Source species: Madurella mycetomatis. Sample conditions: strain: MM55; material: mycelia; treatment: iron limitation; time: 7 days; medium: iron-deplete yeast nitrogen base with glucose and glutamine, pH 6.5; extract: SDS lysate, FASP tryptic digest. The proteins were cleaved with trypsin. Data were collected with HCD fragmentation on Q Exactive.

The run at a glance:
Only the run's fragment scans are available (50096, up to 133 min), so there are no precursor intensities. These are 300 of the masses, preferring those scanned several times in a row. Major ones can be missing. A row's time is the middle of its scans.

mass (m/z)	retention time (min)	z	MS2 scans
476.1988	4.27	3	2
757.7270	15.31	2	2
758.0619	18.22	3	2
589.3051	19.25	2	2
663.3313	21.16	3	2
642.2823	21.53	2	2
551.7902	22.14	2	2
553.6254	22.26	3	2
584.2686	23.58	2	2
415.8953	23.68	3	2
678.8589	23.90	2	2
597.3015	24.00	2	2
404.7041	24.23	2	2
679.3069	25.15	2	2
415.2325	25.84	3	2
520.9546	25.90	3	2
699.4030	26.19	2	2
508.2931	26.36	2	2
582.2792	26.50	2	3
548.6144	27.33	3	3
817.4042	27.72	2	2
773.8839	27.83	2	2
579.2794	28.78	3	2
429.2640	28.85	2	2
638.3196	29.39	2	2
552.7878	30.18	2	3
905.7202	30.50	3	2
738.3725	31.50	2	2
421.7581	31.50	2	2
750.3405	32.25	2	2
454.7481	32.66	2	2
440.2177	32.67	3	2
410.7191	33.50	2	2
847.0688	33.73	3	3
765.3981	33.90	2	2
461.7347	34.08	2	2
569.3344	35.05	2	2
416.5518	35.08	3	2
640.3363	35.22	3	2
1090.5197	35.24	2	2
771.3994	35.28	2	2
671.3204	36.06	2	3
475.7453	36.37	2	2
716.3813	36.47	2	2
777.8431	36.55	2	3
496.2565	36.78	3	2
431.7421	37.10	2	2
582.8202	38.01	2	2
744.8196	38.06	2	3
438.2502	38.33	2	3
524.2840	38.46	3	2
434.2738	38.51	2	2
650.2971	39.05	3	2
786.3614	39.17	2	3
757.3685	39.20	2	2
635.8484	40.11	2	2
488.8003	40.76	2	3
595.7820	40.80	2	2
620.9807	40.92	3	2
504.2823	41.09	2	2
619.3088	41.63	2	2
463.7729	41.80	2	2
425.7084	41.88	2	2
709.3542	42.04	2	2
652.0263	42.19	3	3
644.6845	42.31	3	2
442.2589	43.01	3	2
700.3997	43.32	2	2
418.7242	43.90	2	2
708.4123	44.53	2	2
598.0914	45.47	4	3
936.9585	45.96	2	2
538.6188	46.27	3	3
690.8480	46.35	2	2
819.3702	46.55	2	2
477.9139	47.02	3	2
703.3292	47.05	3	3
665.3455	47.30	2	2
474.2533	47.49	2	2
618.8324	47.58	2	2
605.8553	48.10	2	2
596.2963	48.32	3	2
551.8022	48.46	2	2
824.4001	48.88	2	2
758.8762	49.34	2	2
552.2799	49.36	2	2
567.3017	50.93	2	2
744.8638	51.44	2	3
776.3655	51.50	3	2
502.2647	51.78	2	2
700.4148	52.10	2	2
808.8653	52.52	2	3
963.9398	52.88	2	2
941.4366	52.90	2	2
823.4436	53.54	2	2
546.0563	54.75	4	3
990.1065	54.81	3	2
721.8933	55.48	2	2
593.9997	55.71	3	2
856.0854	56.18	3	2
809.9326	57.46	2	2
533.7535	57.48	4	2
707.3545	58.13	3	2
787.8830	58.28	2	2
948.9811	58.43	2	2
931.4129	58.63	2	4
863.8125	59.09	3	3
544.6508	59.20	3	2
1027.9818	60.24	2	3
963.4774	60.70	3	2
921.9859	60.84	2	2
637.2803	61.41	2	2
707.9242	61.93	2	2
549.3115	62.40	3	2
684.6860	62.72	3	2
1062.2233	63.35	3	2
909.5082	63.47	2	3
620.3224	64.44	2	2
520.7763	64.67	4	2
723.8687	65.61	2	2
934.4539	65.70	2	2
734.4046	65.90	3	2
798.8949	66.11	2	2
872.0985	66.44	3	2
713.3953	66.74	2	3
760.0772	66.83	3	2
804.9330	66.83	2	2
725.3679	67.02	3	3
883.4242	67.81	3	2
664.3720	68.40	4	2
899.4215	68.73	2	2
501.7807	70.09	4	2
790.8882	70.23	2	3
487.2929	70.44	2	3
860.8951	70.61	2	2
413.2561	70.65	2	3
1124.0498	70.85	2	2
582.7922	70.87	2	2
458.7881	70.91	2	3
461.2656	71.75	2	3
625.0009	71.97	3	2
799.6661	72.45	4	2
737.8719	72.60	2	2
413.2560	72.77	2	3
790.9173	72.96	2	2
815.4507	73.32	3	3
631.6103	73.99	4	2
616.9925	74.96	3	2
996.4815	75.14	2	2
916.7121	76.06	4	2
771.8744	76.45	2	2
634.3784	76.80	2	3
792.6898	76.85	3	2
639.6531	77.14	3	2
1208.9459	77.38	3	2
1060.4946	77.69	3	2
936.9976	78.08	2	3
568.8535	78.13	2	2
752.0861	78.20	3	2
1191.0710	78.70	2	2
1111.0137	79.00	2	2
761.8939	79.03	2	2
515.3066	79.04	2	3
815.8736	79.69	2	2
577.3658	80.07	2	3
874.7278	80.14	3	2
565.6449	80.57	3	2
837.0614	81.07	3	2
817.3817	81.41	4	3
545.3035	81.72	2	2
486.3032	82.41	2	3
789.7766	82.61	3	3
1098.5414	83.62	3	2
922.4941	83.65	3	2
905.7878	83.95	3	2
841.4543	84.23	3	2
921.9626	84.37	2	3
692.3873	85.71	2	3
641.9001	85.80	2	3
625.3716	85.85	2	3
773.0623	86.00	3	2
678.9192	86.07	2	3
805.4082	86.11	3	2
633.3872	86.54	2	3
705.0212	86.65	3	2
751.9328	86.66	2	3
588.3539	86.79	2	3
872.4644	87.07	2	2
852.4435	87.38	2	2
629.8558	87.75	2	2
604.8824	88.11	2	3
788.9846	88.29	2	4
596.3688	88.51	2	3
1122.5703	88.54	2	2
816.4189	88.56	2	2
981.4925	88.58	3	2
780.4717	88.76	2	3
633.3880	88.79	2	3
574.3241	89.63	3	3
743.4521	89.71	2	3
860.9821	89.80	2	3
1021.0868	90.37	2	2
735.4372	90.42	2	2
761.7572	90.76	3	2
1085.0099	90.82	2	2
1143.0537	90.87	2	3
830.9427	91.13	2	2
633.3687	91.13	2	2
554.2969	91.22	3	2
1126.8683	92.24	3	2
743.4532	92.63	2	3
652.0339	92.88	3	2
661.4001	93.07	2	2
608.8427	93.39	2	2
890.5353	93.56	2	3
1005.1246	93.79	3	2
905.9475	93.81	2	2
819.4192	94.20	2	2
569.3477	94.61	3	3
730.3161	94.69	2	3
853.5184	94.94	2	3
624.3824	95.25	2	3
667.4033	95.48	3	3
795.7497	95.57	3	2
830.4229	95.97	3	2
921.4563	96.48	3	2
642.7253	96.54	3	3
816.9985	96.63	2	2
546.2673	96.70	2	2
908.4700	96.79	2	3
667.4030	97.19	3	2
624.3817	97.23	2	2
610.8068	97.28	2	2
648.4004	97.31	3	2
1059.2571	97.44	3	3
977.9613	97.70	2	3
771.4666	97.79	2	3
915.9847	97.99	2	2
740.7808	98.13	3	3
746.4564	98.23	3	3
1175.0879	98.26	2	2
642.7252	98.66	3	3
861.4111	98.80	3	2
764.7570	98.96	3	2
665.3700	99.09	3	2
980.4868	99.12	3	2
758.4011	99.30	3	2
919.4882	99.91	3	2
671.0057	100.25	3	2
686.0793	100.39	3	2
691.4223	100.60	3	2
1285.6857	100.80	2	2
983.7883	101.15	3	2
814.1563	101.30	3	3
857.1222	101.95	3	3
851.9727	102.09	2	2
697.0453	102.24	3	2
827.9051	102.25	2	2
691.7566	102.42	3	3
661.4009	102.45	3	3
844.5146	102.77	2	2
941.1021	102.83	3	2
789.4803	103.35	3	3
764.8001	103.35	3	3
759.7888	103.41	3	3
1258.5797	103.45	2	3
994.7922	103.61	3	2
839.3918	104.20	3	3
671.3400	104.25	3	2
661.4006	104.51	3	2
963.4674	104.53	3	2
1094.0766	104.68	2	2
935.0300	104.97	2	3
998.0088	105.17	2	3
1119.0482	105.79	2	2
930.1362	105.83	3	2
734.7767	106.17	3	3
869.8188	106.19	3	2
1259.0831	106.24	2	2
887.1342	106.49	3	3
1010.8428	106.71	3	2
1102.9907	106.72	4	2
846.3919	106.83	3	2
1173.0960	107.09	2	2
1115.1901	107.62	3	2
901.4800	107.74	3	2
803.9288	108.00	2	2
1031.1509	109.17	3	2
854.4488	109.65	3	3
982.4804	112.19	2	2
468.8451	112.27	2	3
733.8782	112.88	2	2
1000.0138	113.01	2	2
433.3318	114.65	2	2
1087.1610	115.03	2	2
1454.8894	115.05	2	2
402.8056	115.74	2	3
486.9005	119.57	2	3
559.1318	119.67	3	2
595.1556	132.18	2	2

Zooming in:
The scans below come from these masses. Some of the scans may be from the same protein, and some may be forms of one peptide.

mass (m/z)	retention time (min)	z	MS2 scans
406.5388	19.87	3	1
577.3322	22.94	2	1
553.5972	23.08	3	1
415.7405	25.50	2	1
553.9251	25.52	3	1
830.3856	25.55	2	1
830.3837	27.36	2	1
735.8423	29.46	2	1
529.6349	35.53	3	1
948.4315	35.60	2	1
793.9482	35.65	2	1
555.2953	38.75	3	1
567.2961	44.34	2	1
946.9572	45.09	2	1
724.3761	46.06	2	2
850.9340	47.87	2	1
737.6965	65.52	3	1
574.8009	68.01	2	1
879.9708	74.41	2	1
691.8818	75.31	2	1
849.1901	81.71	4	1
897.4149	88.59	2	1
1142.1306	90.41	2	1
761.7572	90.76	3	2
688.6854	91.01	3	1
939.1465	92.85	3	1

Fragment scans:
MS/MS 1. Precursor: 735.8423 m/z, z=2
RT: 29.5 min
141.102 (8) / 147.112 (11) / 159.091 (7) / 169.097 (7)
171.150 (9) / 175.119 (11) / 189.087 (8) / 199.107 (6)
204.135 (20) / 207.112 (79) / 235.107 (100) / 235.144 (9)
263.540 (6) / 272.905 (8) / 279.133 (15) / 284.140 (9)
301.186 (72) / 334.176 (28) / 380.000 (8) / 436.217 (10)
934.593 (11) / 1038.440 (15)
Labelled peaks: 147.112: y1 +K; 204.135: y2 +G; 301.186: y3 +P; 1038.440: y10; 235.107: b2 +AY; 334.176: b3 +V; 207.112: a2; 189.087: internal ST; 199.107: internal TP
Proposed sequence: AYVVSTMDDSTPGK
Chance of being right: 90%

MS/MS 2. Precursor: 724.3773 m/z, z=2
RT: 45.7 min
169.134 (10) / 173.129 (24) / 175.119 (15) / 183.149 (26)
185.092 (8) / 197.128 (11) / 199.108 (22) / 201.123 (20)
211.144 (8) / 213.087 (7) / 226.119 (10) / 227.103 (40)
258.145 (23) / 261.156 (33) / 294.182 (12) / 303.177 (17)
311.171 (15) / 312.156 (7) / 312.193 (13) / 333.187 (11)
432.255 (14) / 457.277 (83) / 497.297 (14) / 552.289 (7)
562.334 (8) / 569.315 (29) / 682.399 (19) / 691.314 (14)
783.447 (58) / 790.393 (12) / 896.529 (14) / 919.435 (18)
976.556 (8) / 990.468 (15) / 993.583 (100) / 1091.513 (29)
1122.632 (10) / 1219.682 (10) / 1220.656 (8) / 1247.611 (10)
Labelled peaks: 175.119: y1 +R; 333.187: y3 +GT; 432.255: y4 +V; 569.315: y5 +H; 682.399: y6 +I; 783.447: y7 +T; 896.529: y8 +I; 993.583: y9 +P; 497.297: y9 2+; 1122.632: y10 +E; 1219.682: y11 +P; 552.289: y5-NH3; 976.556: y9-NH3; 294.182: internal PIT-H2O; 312.193: internal PIT; 562.334: internal PITIH
Proposed sequence: [Acetyl]-ADPEPITIHVGTR
Chance of being right: 99%
Probably mixed in: SLGVTAEVIC[Carbamidomethyl]DAGR (2+), giving 201.123: b2; 258.145: b3; 303.177: y3; 691.314: y6; 790.393: y7; 919.435: y8; 990.468: y9; 1091.513: y10; 1247.611: y12

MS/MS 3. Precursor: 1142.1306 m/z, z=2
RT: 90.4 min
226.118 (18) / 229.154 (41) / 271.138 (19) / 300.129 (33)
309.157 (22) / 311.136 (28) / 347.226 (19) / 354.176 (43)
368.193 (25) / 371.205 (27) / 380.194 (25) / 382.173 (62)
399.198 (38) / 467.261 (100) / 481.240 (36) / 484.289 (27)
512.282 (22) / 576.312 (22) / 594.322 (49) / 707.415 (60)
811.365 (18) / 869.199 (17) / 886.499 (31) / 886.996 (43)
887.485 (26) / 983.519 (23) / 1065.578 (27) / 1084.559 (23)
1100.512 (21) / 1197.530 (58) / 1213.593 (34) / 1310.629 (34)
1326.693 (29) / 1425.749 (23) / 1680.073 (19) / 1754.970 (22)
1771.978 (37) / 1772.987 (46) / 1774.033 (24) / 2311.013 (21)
Labelled peaks: 347.226: y3 +SIK; 1065.578: y9; 1771.978: y16; 886.499: y16 2+; 300.129: b4; 399.198: b5 +V; 512.282: b6 +I; 382.173: b5-NH3; 371.205: a5; 484.289: a6; 271.138: internal GNV; 309.157: internal PPN; 380.194: internal PPNA; 481.240: internal PPNAT; 594.322: internal PPNATL; 886.996: y16 2+ isotope; 1772.987: y16 isotope
Proposed sequence: GAGNVIPPNATLIFETELVSIK
Chance of being right: 60%

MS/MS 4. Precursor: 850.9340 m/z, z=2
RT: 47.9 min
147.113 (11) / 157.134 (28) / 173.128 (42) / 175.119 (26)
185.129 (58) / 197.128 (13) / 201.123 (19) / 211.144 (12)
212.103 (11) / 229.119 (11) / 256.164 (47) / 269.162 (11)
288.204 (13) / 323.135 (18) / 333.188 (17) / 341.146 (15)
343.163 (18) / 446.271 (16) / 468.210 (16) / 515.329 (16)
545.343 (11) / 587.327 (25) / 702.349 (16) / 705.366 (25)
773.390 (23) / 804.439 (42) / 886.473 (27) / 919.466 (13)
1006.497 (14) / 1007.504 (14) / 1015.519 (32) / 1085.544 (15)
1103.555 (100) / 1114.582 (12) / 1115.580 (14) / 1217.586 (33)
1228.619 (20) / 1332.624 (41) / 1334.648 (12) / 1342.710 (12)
Labelled peaks: 175.119: y1 +R; 587.327: y5; 702.349: y6 +D; 773.390: y7 +A; 886.473: y8 +I; 1015.519: y9 +E; 1114.582: y10 +V; 1228.619: y11 +N; 341.146: b3-H2O; 343.163: internal NVE; 1115.580: y10 isotope
Proposed sequence: ETQLNVEIADNIQGR selected as M+1
Chance of being right: 99%

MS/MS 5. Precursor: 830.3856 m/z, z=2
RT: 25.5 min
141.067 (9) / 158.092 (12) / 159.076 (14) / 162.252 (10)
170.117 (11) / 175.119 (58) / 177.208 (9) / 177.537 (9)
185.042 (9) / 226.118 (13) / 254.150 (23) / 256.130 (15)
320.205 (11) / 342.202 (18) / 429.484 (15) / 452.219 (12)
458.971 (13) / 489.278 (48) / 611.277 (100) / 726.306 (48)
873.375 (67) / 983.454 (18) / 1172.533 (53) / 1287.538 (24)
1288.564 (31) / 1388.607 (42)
Labelled peaks: 175.119: y1 +R; 611.277: y5; 726.306: y6 +D; 873.375: y7 +F; 1172.533: y10 +GNK; 1388.607: y12 +TN[Deamidated]; 159.076: b2 +GT; 158.092: y1-NH3; 983.454: y8-H2O; 141.067: b2-H2O; 254.150: b3-H2O
Proposed sequence: GTLTN[Deamidated]GNKFDASYDR
Chance of being right: 90%

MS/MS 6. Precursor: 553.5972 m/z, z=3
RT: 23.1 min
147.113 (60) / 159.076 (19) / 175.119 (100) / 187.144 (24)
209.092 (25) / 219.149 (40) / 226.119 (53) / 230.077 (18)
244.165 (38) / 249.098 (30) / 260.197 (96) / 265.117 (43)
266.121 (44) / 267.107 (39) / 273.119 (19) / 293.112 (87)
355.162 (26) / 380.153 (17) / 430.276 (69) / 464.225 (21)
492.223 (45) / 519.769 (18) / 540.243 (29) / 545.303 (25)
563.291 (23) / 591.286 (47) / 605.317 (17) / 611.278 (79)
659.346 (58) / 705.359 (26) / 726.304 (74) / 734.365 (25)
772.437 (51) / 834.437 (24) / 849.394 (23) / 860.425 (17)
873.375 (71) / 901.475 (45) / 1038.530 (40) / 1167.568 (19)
Relative to scan 5, the neutral mass is about 0.99 Da lighter. Recurring here: scan 5's b2, y1, y5, y6 and y7.
Labelled peaks: 175.119: y1 +R; 540.243: y4 +SYD; 611.278: y5 +A; 726.304: y6 +D; 873.375: y7 +F; 159.076: b2 +GT; 273.119: y2-NH3; 244.165: a3
Proposed sequence: GTLTNGNKFDASYDR
Chance of being right: 90%
Probably mixed in: VFNKEHELNDALAR (3+), giving 430.276: y4; 545.303: y5; 659.346: y6; 901.475: y8; 1038.530: y9; 1167.568: y10

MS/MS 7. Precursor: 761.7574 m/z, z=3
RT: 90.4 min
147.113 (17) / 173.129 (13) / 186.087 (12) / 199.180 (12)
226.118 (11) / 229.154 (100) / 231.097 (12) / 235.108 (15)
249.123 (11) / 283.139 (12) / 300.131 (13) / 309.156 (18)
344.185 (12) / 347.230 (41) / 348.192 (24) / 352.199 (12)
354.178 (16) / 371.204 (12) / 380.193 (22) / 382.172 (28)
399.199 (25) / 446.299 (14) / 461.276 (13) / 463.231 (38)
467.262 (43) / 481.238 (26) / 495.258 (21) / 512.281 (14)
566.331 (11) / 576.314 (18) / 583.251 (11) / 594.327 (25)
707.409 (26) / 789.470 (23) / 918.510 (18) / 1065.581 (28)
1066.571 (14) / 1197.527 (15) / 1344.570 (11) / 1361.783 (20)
Labelled peaks: 147.113: y1 +K; 347.230: y3 +SI; 446.299: y4 +V; 789.470: y7 +TEL; 918.510: y8 +E; 1065.581: y9 +F; 186.087: b3 +GAG; 300.131: b4 +N; 399.199: b5 +V; 512.281: b6 +I; 382.172: b5-NH3; 495.258: b6-NH3; 371.204: a5; 283.139: internal PNA; 309.156: internal PPN; 344.185: internal TEL; 380.193: internal PPNA; 481.238: internal PPNAT; 594.327: internal PPNATL
Proposed sequence: GAGNVIPPNATLIFETELVSIK
Chance of being right: 90%

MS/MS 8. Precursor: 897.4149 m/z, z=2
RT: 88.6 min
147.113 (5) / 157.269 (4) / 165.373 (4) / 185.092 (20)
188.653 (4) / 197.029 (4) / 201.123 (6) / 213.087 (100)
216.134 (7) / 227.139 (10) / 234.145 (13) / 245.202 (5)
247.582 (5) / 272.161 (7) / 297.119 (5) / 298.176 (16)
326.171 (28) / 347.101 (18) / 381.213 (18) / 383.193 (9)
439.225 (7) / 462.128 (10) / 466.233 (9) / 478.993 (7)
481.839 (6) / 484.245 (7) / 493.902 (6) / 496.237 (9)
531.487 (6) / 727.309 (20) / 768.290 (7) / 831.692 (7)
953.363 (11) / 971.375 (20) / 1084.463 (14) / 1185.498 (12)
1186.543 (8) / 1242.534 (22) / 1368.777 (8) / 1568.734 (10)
Labelled peaks: 147.113: y1 +K; 234.145: y2 +S; 381.213: y3 +F; 496.237: y4 +D; 727.309: y6 +C[Carbamidomethyl]A; 971.375: y8 +ED; 1084.463: y9 +L; 1242.534: y11 +GT; 227.139: b2 +[Acetyl]-AL; 216.134: y2-H2O; 953.363: y8-H2O; 272.161: internal IGT; 326.171: internal LPD; 347.101: internal DC[Carbamidomethyl]A; 383.193: internal PDIG; 462.128: internal DC[Carbamidomethyl]AD
Proposed sequence: [Acetyl]-ALPDIGTLEDC[Carbamidomethyl]ADFSK
Chance of being right: 99%

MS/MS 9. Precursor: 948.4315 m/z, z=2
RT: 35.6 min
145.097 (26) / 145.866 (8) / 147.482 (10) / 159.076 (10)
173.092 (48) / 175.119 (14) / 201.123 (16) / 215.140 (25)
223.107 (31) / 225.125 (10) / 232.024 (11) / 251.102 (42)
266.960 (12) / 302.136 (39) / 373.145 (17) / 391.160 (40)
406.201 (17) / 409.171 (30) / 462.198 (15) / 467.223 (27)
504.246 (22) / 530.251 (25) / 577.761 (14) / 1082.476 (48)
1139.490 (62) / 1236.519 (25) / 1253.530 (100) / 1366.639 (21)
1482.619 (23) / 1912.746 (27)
Labelled peaks: 175.119: y1 +R; 467.223: y3 +YE; 1082.476: y9; 1139.490: y10 +G; 1253.530: y11 +N; 1366.639: y12 +I; 173.092: b2 +TA; 302.136: b3 +E; 530.251: b5 +LD; 1236.519: y11-NH3; 145.097: a2
Proposed sequence: TAELDINGPQTSSDYER
Chance of being right: 99%

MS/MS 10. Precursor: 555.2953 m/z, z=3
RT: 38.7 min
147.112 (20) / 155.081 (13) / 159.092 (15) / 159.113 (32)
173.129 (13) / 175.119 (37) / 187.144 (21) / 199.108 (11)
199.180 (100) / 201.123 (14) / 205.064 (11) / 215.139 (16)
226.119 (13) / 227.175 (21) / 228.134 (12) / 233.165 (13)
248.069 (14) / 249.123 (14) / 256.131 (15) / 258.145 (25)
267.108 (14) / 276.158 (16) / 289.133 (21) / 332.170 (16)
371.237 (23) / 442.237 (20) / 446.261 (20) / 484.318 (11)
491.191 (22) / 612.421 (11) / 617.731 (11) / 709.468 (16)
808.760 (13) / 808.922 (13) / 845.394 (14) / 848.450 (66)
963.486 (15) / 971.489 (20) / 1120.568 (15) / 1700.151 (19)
Labelled peaks: 147.112: y1 +K; 276.158: y2 +E; 446.261: y4 +GL; 848.450: y8; 227.175: b2 +LI; 258.145: y2-H2O; 199.180: a2; 256.131: internal PSA; 491.191: internal SC[Carbamidomethyl]KD
Proposed sequence: LIVSC[Carbamidomethyl]KDPSAFGLEK
Chance of being right: 90%

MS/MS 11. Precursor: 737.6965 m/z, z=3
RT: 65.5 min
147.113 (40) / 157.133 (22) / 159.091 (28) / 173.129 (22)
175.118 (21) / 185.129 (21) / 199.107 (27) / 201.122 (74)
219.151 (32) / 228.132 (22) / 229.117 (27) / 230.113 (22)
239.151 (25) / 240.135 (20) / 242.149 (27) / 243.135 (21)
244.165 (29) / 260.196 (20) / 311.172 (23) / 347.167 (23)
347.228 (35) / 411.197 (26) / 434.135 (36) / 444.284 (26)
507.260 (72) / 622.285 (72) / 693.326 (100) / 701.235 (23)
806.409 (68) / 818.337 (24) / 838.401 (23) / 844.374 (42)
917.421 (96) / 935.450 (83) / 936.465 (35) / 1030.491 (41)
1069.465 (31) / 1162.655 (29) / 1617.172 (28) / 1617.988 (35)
Labelled peaks: 147.113: y1 +K; 260.196: y2 +L; 347.228: y3 +S; 507.260: y4 +C[Carbamidomethyl]; 622.285: y5 +D; 693.326: y6 +A; 347.167: y6 2+; 806.409: y7 +L; 935.450: y8 +E; 201.122: b2 +VT; 917.421: b8; 1030.491: b9 +I; 311.172: b3-H2O; 173.129: a2; 157.133: internal LA-CO; 185.129: internal LA; 229.117: internal DI; 230.113: internal TQ; 243.135: internal EL; 434.135: internal ADC[Carbamidomethyl]S
Proposed sequence: VTQKTEDDIFVELADC[Carbamidomethyl]SLK
Chance of being right: 99%

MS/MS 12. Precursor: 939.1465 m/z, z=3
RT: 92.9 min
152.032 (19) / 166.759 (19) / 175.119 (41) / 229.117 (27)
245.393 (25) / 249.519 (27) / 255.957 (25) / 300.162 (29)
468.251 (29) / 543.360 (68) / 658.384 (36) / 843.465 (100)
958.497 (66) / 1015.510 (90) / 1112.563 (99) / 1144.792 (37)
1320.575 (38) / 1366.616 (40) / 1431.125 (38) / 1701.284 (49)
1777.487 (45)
Labelled peaks: 175.119: y1 +R; 543.360: y5; 658.384: y6 +D; 843.465: y9 +GGA; 958.497: y10 +N[Deamidated]; 1015.510: y11 +G; 1112.563: y12 +P; 229.117: internal DL
Proposed sequence: KFDLWNQLLDLETSPGN[Deamidated]GGADAAIIR
Chance of being right: 90%

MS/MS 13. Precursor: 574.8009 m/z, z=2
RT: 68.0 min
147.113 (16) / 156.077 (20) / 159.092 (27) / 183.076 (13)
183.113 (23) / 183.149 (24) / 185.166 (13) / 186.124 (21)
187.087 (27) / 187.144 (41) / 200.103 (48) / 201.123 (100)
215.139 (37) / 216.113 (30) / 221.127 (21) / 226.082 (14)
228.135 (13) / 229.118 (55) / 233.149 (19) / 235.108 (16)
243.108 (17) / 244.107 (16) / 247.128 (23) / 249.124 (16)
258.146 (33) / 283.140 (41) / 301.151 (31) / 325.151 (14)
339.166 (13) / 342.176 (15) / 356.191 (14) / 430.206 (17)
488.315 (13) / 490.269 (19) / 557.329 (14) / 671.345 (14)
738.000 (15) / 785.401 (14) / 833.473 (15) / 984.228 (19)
Labelled peaks: no ion series assigned
Proposed sequence: none found

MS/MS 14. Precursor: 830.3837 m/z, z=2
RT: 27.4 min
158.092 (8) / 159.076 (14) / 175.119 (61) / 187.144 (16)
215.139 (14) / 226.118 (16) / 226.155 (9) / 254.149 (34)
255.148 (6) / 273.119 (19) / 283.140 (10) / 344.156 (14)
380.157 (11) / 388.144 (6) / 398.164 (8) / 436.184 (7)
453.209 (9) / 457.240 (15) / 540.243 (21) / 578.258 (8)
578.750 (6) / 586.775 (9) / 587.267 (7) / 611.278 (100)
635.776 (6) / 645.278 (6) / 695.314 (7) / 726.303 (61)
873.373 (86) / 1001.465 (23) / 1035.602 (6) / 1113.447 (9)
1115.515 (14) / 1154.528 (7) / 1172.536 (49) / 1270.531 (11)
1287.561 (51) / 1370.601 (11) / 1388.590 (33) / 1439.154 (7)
Same precursor as scan 5, but 2 min later. Shared peaks include that scan's b2, y1, y5, y6, y7, y10 and y12.
Labelled peaks: 175.119: y1 +R; 453.209: y3 +YD; 540.243: y4 +S; 611.278: y5 +A; 726.303: y6 +D; 873.373: y7 +F; 1001.465: y8 +K; 1115.515: y9 +N; 1172.536: y10 +G; 586.775: y10 2+; 1287.561: y11 +N[Deamidated]; 1388.590: y12 +T; 159.076: b2 +GT; 1370.601: b13; 158.092: y1-NH3; 273.119: y2-NH3; 436.184: y3-NH3; 1154.528: y10-H2O; 578.258: y10-NH3 2+; 1270.531: y11-NH3; 635.776: y11-NH3 2+; 254.149: b3-H2O; 187.144: internal TL-CO; 215.139: internal TL; 388.144: internal TN[Deamidated]GN
Proposed sequence: GTLTN[Deamidated]GNKFDASYDR
Chance of being right: 99%

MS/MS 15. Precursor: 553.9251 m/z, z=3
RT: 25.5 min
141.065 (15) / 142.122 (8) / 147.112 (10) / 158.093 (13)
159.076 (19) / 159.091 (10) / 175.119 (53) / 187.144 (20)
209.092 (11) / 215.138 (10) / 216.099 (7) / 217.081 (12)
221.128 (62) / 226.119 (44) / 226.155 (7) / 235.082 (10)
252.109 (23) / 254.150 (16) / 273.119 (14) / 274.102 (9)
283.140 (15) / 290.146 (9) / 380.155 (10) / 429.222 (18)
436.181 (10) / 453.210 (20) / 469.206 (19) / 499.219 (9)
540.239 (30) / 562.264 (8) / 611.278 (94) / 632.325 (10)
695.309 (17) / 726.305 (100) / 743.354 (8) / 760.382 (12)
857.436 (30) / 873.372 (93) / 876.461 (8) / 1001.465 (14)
Same neutral mass as scan 14, at another charge, but 2 min earlier. Shared peaks include that scan's b2, y1, y3, y4, y5, y6, y7 and y8.
Labelled peaks: 175.119: y1 +R; 290.146: y2 +D; 453.210: y3 +Y; 540.239: y4 +S; 611.278: y5 +A; 726.305: y6 +D; 873.372: y7 +F; 1001.465: y8 +K; 159.076: b2 +GT; 158.093: y1-NH3; 273.119: y2-NH3; 436.181: y3-NH3; 141.065: b2-H2O; 254.150: b3-H2O; 187.144: internal TL-CO; 215.138: internal TL; 217.081: internal TN[Deamidated]; 274.102: internal TN[Deamidated]G
Proposed sequence: GTLTN[Deamidated]GNKFDASYDR
Chance of being right: 80%
Not ruled out: GTLTNGN[Deamidated]KFDASYDR - 10%

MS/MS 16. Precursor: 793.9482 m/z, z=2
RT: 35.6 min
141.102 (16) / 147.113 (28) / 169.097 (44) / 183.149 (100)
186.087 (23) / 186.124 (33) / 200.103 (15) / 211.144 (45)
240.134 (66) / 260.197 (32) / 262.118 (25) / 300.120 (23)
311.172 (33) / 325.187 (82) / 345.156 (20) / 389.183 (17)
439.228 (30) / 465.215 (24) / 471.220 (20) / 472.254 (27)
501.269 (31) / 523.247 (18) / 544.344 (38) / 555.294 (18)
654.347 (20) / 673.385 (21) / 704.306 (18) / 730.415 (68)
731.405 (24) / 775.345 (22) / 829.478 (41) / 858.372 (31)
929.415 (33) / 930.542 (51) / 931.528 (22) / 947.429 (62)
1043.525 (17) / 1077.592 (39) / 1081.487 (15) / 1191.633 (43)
Labelled peaks: 147.113: y1 +K; 260.197: y2 +I; 544.344: y5 +GQV; 673.385: y6 +E; 730.415: y7 +G; 829.478: y8 +V; 1077.592: y10 +FT; 1191.633: y11 +N; 186.124: b2 +GK; 169.097: b2-NH3; 325.187: internal PLN; 472.254: internal PLNF
Proposed sequence: GKPLNFTVGEGQVIK
Chance of being right: 99%

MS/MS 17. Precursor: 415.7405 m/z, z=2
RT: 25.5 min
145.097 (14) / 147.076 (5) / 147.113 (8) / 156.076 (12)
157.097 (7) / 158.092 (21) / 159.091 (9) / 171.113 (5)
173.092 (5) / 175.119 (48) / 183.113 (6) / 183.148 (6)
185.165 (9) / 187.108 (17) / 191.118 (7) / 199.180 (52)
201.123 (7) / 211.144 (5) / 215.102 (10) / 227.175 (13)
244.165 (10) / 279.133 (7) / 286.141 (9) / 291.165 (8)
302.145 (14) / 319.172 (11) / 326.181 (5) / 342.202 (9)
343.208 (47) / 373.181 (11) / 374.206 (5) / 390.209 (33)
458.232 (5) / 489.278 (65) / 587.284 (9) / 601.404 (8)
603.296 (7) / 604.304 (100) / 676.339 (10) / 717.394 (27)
Labelled peaks: 175.119: y1 +R; 319.172: y3 +SG; 390.209: y4 +A; 489.278: y5 +V; 604.304: y6 +D; 717.394: y7 +L; 227.175: b2 +LL; 342.202: b3 +D; 158.092: y1-NH3; 302.145: y3-NH3; 373.181: y4-NH3; 587.284: y6-NH3; 199.180: a2; 171.113: internal VA; 187.108: internal DV-CO; 215.102: internal DV; 286.141: internal DVA
Proposed sequence: LLDVASGR
Chance of being right: 99%

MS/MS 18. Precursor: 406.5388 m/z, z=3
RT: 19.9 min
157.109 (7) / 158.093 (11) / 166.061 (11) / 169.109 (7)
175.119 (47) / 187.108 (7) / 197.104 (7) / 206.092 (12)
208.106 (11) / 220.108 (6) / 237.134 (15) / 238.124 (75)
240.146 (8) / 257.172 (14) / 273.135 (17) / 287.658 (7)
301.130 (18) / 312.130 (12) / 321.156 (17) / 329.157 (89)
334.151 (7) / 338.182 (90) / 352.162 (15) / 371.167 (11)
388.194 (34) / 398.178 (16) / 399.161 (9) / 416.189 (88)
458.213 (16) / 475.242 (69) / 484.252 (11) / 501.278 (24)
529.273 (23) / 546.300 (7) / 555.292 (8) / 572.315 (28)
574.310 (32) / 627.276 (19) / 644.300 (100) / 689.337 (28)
Labelled peaks: 175.119: y1 +R; 338.182: y2 +Y; 475.242: y3 +H; 238.124: y3 2+; 574.310: y4 +V; 287.658: y4 2+; 689.337: y5 +D; 329.157: b3 +RGD; 416.189: b4 +S; 529.273: b5 +I; 644.300: b6 +D; 157.109: y1-H2O; 158.093: y1-NH3; 321.156: y2-NH3; 458.213: y3-NH3; 197.104: b2-NH3; 312.130: b3-NH3; 398.178: b4-H2O; 399.161: b4-NH3; 627.276: b6-NH3; 388.194: a4; 501.278: a5; 237.134: internal VH; 273.135: internal HY-CO; 301.130: internal HY; 352.162: internal DVH
Proposed sequence: RGDSIDVHYR
Chance of being right: 99%

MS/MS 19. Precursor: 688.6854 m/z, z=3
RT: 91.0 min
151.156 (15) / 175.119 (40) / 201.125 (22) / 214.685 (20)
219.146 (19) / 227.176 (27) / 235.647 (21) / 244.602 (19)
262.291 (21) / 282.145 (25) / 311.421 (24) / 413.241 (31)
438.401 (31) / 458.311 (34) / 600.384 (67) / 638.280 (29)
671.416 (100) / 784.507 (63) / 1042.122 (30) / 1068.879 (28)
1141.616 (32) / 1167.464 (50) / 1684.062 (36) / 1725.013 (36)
Labelled peaks: 175.119: y1 +R; 458.311: y4 +GLL; 600.384: y6 +AA; 671.416: y7 +A; 784.507: y8 +L; 1167.464: b10; 227.176: internal II; 413.241: internal DAII
Proposed sequence: KC[Carbamidomethyl]DEDGYDAIILAAAGLLR
Chance of being right: 90%

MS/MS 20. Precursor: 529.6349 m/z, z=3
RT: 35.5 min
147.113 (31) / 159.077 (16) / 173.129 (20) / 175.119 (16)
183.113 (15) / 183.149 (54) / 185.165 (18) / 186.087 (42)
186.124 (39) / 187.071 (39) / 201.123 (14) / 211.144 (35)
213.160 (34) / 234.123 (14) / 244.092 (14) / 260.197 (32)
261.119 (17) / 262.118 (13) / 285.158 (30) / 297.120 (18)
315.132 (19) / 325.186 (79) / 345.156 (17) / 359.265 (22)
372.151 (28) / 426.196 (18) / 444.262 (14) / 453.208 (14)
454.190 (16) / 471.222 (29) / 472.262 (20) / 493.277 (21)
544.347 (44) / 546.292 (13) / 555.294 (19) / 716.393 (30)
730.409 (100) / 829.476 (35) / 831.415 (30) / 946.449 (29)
The same neutral mass as scan 16, at another charge and at about the same time. Shared peaks include that scan's b2, y1, y2, y5, y7 and y8.
Labelled peaks: 147.113: y1 +K; 260.197: y2 +I; 359.265: y3 +V; 544.347: y5 +GQ; 730.409: y7 +GE; 829.476: y8 +V; 186.124: b2 +GK; 493.277: b5-NH3; 244.092: internal GEG; 285.158: internal GQV; 297.120: internal EGQ-H2O; 315.132: internal EGQ; 325.186: internal PLN; 372.151: internal GEGQ
Proposed sequence: GKPLNFTVGEGQVIK
Chance of being right: 99%

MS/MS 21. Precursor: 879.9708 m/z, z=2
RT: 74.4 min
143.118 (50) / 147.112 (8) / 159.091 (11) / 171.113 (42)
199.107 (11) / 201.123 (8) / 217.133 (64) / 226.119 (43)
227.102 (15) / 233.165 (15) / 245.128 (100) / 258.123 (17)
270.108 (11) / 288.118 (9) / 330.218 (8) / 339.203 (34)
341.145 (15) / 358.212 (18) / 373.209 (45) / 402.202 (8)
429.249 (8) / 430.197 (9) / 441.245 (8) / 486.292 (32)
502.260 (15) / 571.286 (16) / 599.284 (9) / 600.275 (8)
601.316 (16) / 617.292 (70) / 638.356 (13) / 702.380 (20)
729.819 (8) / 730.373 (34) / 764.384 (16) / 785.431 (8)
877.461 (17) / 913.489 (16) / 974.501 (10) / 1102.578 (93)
Labelled peaks: 147.112: y1 +K; 373.209: y3 +PE; 486.292: y4 +L; 601.316: y5 +D; 764.384: y6 +Y; 877.461: y7 +L; 1102.578: y9 +PQ; 171.113: b2 +AV; 143.118: a2; 339.203: internal IPQ; 358.212: internal PFI; 617.292: internal PQLYD; 730.373: internal PQLYDL
Proposed sequence: AVEPFIPQLYDLPEK
Chance of being right: 99%

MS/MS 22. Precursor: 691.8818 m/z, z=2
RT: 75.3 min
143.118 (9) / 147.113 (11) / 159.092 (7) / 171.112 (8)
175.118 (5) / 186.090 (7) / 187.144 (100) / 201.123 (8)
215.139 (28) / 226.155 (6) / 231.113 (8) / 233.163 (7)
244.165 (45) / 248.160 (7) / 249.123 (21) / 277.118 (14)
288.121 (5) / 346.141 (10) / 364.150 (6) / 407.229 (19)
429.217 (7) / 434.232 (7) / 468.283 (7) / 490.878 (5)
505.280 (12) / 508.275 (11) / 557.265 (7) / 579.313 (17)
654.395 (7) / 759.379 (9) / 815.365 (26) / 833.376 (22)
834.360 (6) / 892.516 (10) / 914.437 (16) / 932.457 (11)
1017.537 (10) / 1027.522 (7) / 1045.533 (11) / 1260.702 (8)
Labelled peaks: 147.113: y1 +K; 244.165: y2 +P; 407.229: y3 +Y; 508.275: y4 +T; 579.313: y5 +A; 892.516: y8 +SLL; 215.139: b2 +TL; 226.155: y2-H2O; 187.144: a2; 201.123: internal SL; 249.123: internal FE-CO; 277.118: internal FE; 346.141: internal FES-H2O; 364.150: internal FES
Proposed sequence: TLFESLLATYPK
Chance of being right: 99%

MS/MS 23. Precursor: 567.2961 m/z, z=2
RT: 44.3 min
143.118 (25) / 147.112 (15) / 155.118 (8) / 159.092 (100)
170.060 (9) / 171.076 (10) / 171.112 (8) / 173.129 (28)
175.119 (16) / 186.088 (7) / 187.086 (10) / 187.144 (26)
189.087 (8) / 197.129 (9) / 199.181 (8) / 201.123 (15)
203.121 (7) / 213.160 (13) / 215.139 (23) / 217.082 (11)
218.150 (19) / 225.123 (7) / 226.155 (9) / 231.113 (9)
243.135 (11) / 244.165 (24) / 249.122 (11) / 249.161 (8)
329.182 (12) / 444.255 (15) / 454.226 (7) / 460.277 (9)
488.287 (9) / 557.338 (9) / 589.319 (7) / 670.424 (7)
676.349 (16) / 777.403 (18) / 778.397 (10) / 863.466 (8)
Labelled peaks: 147.112: y1 +K; 218.150: y2 +A; 460.277: y4 +LE; 589.319: y5 +E; 676.349: y6 +S; 777.403: y7 +T; 171.112: b2 +GL; 201.123: y2-NH3; 329.182: y3-H2O; 143.118: a2; 171.076: internal TS-H2O; 189.087: internal TS; 215.139: internal EL-CO; 217.082: internal SE; 225.123: internal EL-H2O; 243.135: internal EL; 159.092: immonium W
Proposed sequence: GLWTSELEAK
Chance of being right: 99%

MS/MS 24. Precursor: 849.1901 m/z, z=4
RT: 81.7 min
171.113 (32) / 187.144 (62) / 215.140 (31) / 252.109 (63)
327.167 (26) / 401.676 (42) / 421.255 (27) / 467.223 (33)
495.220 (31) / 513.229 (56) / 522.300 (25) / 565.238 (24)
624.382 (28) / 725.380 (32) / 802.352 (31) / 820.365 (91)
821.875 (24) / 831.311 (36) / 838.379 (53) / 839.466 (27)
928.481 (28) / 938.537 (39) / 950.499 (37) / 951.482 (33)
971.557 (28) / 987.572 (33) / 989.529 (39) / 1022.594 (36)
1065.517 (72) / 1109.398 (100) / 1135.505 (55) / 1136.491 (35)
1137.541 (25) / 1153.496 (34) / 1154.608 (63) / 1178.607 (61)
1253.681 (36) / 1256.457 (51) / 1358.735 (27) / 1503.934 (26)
Labelled peaks: 624.382: y6; 839.466: y8 +SQ; 938.537: y9 +V; 1154.608: y11 +SE; 1253.681: y12 +V; 989.529: y20 2+; 252.109: b2 +NH; 565.238: b5 +PSE; 838.379: b8 +ATT; 1153.496: b11 +IDS; 820.365: b8-H2O; 467.223: b9-H2O 2+; 1135.505: b11-H2O; 1136.491: b11-NH3; 327.167: internal PGTA; 421.255: internal HGII; 513.229: internal PGTAAD
Proposed sequence: NHPSEATTIDSFLPGTAADVLVSEVSQHGIIGK selected as M+3
Chance of being right: 90%

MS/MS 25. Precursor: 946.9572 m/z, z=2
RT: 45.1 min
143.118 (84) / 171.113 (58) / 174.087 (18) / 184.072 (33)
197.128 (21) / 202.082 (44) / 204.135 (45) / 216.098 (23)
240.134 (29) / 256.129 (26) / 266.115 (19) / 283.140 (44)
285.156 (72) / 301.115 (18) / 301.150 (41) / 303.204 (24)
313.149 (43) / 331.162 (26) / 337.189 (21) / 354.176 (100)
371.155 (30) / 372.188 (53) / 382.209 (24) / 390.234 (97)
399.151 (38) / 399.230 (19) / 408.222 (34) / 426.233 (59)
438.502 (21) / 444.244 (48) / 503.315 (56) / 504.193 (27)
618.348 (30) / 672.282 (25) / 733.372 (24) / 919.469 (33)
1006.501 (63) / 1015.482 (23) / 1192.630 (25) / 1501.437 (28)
Labelled peaks: 204.135: y2 +GK; 303.204: y3 +V; 390.234: y4 +S; 503.315: y5 +L; 618.348: y6 +D; 733.372: y7 +D; 919.469: y9 +SV; 1006.501: y10 +S; 171.113: b2 +AV; 285.156: b3 +N; 372.188: b4 +S; 354.176: b4-H2O; 143.118: a2; 174.087: internal NS-CO; 184.072: internal NS-H2O; 202.082: internal NS; 283.140: internal VNS-H2O; 301.150: internal VNS
Proposed sequence: AVNSVDDSVSSVDDLSVGK
Chance of being right: 99%

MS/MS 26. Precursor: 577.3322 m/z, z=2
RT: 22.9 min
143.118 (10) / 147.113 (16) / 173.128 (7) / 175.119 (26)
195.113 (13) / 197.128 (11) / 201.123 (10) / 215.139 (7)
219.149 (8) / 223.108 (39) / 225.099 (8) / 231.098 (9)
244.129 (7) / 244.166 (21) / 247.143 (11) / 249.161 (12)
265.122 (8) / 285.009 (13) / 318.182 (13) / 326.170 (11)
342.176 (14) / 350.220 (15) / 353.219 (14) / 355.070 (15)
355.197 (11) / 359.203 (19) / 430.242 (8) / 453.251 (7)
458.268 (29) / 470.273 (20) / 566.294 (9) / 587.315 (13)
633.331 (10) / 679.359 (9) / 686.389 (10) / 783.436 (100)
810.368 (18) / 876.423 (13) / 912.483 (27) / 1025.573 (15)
Labelled peaks: 175.119: y1 +R; 359.203: y3 +PS; 458.268: y4 +V; 587.315: y5 +E; 686.389: y6 +V; 783.436: y7 +P; 912.483: y8 +E; 1025.573: y9 +L; 342.176: y3-NH3; 353.219: b3-H2O; 679.359: b6-NH3; 197.128: internal PV; 326.170: internal EPV
Proposed sequence: KLEPVEVPSR
Chance of being right: 99%

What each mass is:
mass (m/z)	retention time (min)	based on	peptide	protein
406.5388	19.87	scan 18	RGDSIDVHYR	peptidylprolyl isomerase (A0A175VSD8)
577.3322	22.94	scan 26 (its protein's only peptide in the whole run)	KLEPVEVPSR	DNA-directed RNA polymerase I subunit rpa49 (A0A175WFH7) (rests on one peptide)
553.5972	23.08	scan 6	GTLTNGNKFDASYDR	peptidylprolyl isomerase (A0A175VSD8)
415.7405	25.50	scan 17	LLDVASGR	Steroid 5-alpha reductase C-terminal domain-containing protein (A0A175WAD3)
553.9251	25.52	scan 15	GTLTN[Deamidated]GNKFDASYDR (uncertain)	peptidylprolyl isomerase (A0A175VSD8)
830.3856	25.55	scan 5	GTLTN[Deamidated]GNKFDASYDR	peptidylprolyl isomerase (A0A175VSD8)
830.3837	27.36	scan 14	GTLTN[Deamidated]GNKFDASYDR	peptidylprolyl isomerase (A0A175VSD8)
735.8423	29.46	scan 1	AYVVSTMDDSTPGK	rRNA biogenesis protein RRP5 (A0A175W5M5)
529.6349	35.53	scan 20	GKPLNFTVGEGQVIK	peptidylprolyl isomerase (A0A175VSD8)
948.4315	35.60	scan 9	TAELDINGPQTSSDYER	rRNA biogenesis protein RRP5 (A0A175W5M5)
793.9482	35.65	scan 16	GKPLNFTVGEGQVIK	peptidylprolyl isomerase (A0A175VSD8)
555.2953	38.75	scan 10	LIVSC[Carbamidomethyl]KDPSAFGLEK	rRNA biogenesis protein RRP5 (A0A175W5M5)
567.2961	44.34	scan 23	GLWTSELEAK	Porphobilinogen deaminase (A0A175W0I6)
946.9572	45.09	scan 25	AVNSVDDSVSSVDDLSVGK	rRNA biogenesis protein RRP5 (A0A175W5M5)
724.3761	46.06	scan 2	[Acetyl]-ADPEPITIHVGTR	Porphobilinogen deaminase (A0A175W0I6)
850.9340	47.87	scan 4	ETQLNVEIADNIQGR selected as M+1	rRNA biogenesis protein RRP5 (A0A175W5M5)
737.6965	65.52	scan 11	VTQKTEDDIFVELADC[Carbamidomethyl]SLK	rRNA biogenesis protein RRP5 (A0A175W5M5)
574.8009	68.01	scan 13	unknown	-
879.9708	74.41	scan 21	AVEPFIPQLYDLPEK	Steroid 5-alpha reductase C-terminal domain-containing protein (A0A175WAD3)
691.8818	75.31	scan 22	TLFESLLATYPK	rRNA biogenesis protein RRP5 (A0A175W5M5)
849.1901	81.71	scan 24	NHPSEATTIDSFLPGTAADVLVSEVSQHGIIGK selected as M+3	rRNA biogenesis protein RRP5 (A0A175W5M5)
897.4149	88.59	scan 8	[Acetyl]-ALPDIGTLEDC[Carbamidomethyl]ADFSK	Steroid 5-alpha reductase C-terminal domain-containing protein (A0A175WAD3)
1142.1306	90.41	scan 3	GAGNVIPPNATLIFETELVSIK (uncertain)	peptidylprolyl isomerase (A0A175VSD8), if the peptide is right
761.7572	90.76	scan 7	GAGNVIPPNATLIFETELVSIK	peptidylprolyl isomerase (A0A175VSD8)
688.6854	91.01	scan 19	KC[Carbamidomethyl]DEDGYDAIILAAAGLLR	Porphobilinogen deaminase (A0A175W0I6)
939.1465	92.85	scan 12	KFDLWNQLLDLETSPGN[Deamidated]GGADAAIIR	rRNA biogenesis protein RRP5 (A0A175W5M5)

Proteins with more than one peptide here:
- Scans 1, 4, 9, 10, 11, 12, 22, 24 and 25: 9 peptides of rRNA biogenesis protein RRP5 (MMYC01_204735, A0A175W5M5). These scans cover residues 224-237, 341-373, 704-718, 735-753, 910-928, 939-953, 1499-1515 and 1696-1733 of its 1807 residues.
- Scans 2, 19 and 23: 3 peptides of Porphobilinogen deaminase (MMYC01_205761, A0A175W0I6). These scans cover residues 2-14, 62-71 and 167-185 of its 340 residues.
- Scans 5, 6, 7, 14, 15, 16, 18 and 20: 4 peptides of peptidylprolyl isomerase (MMYC01_207923, A0A175VSD8). These scans cover residues 25-64 and 93-114 of its 114 residues. Scan 3 may belong here too.
- Scans 8, 17 and 21: 3 peptides of Steroid 5-alpha reductase C-terminal domain-containing protein (MMYC01_202270, A0A175WAD3). These scans cover residues 2-40 of its 354 residues.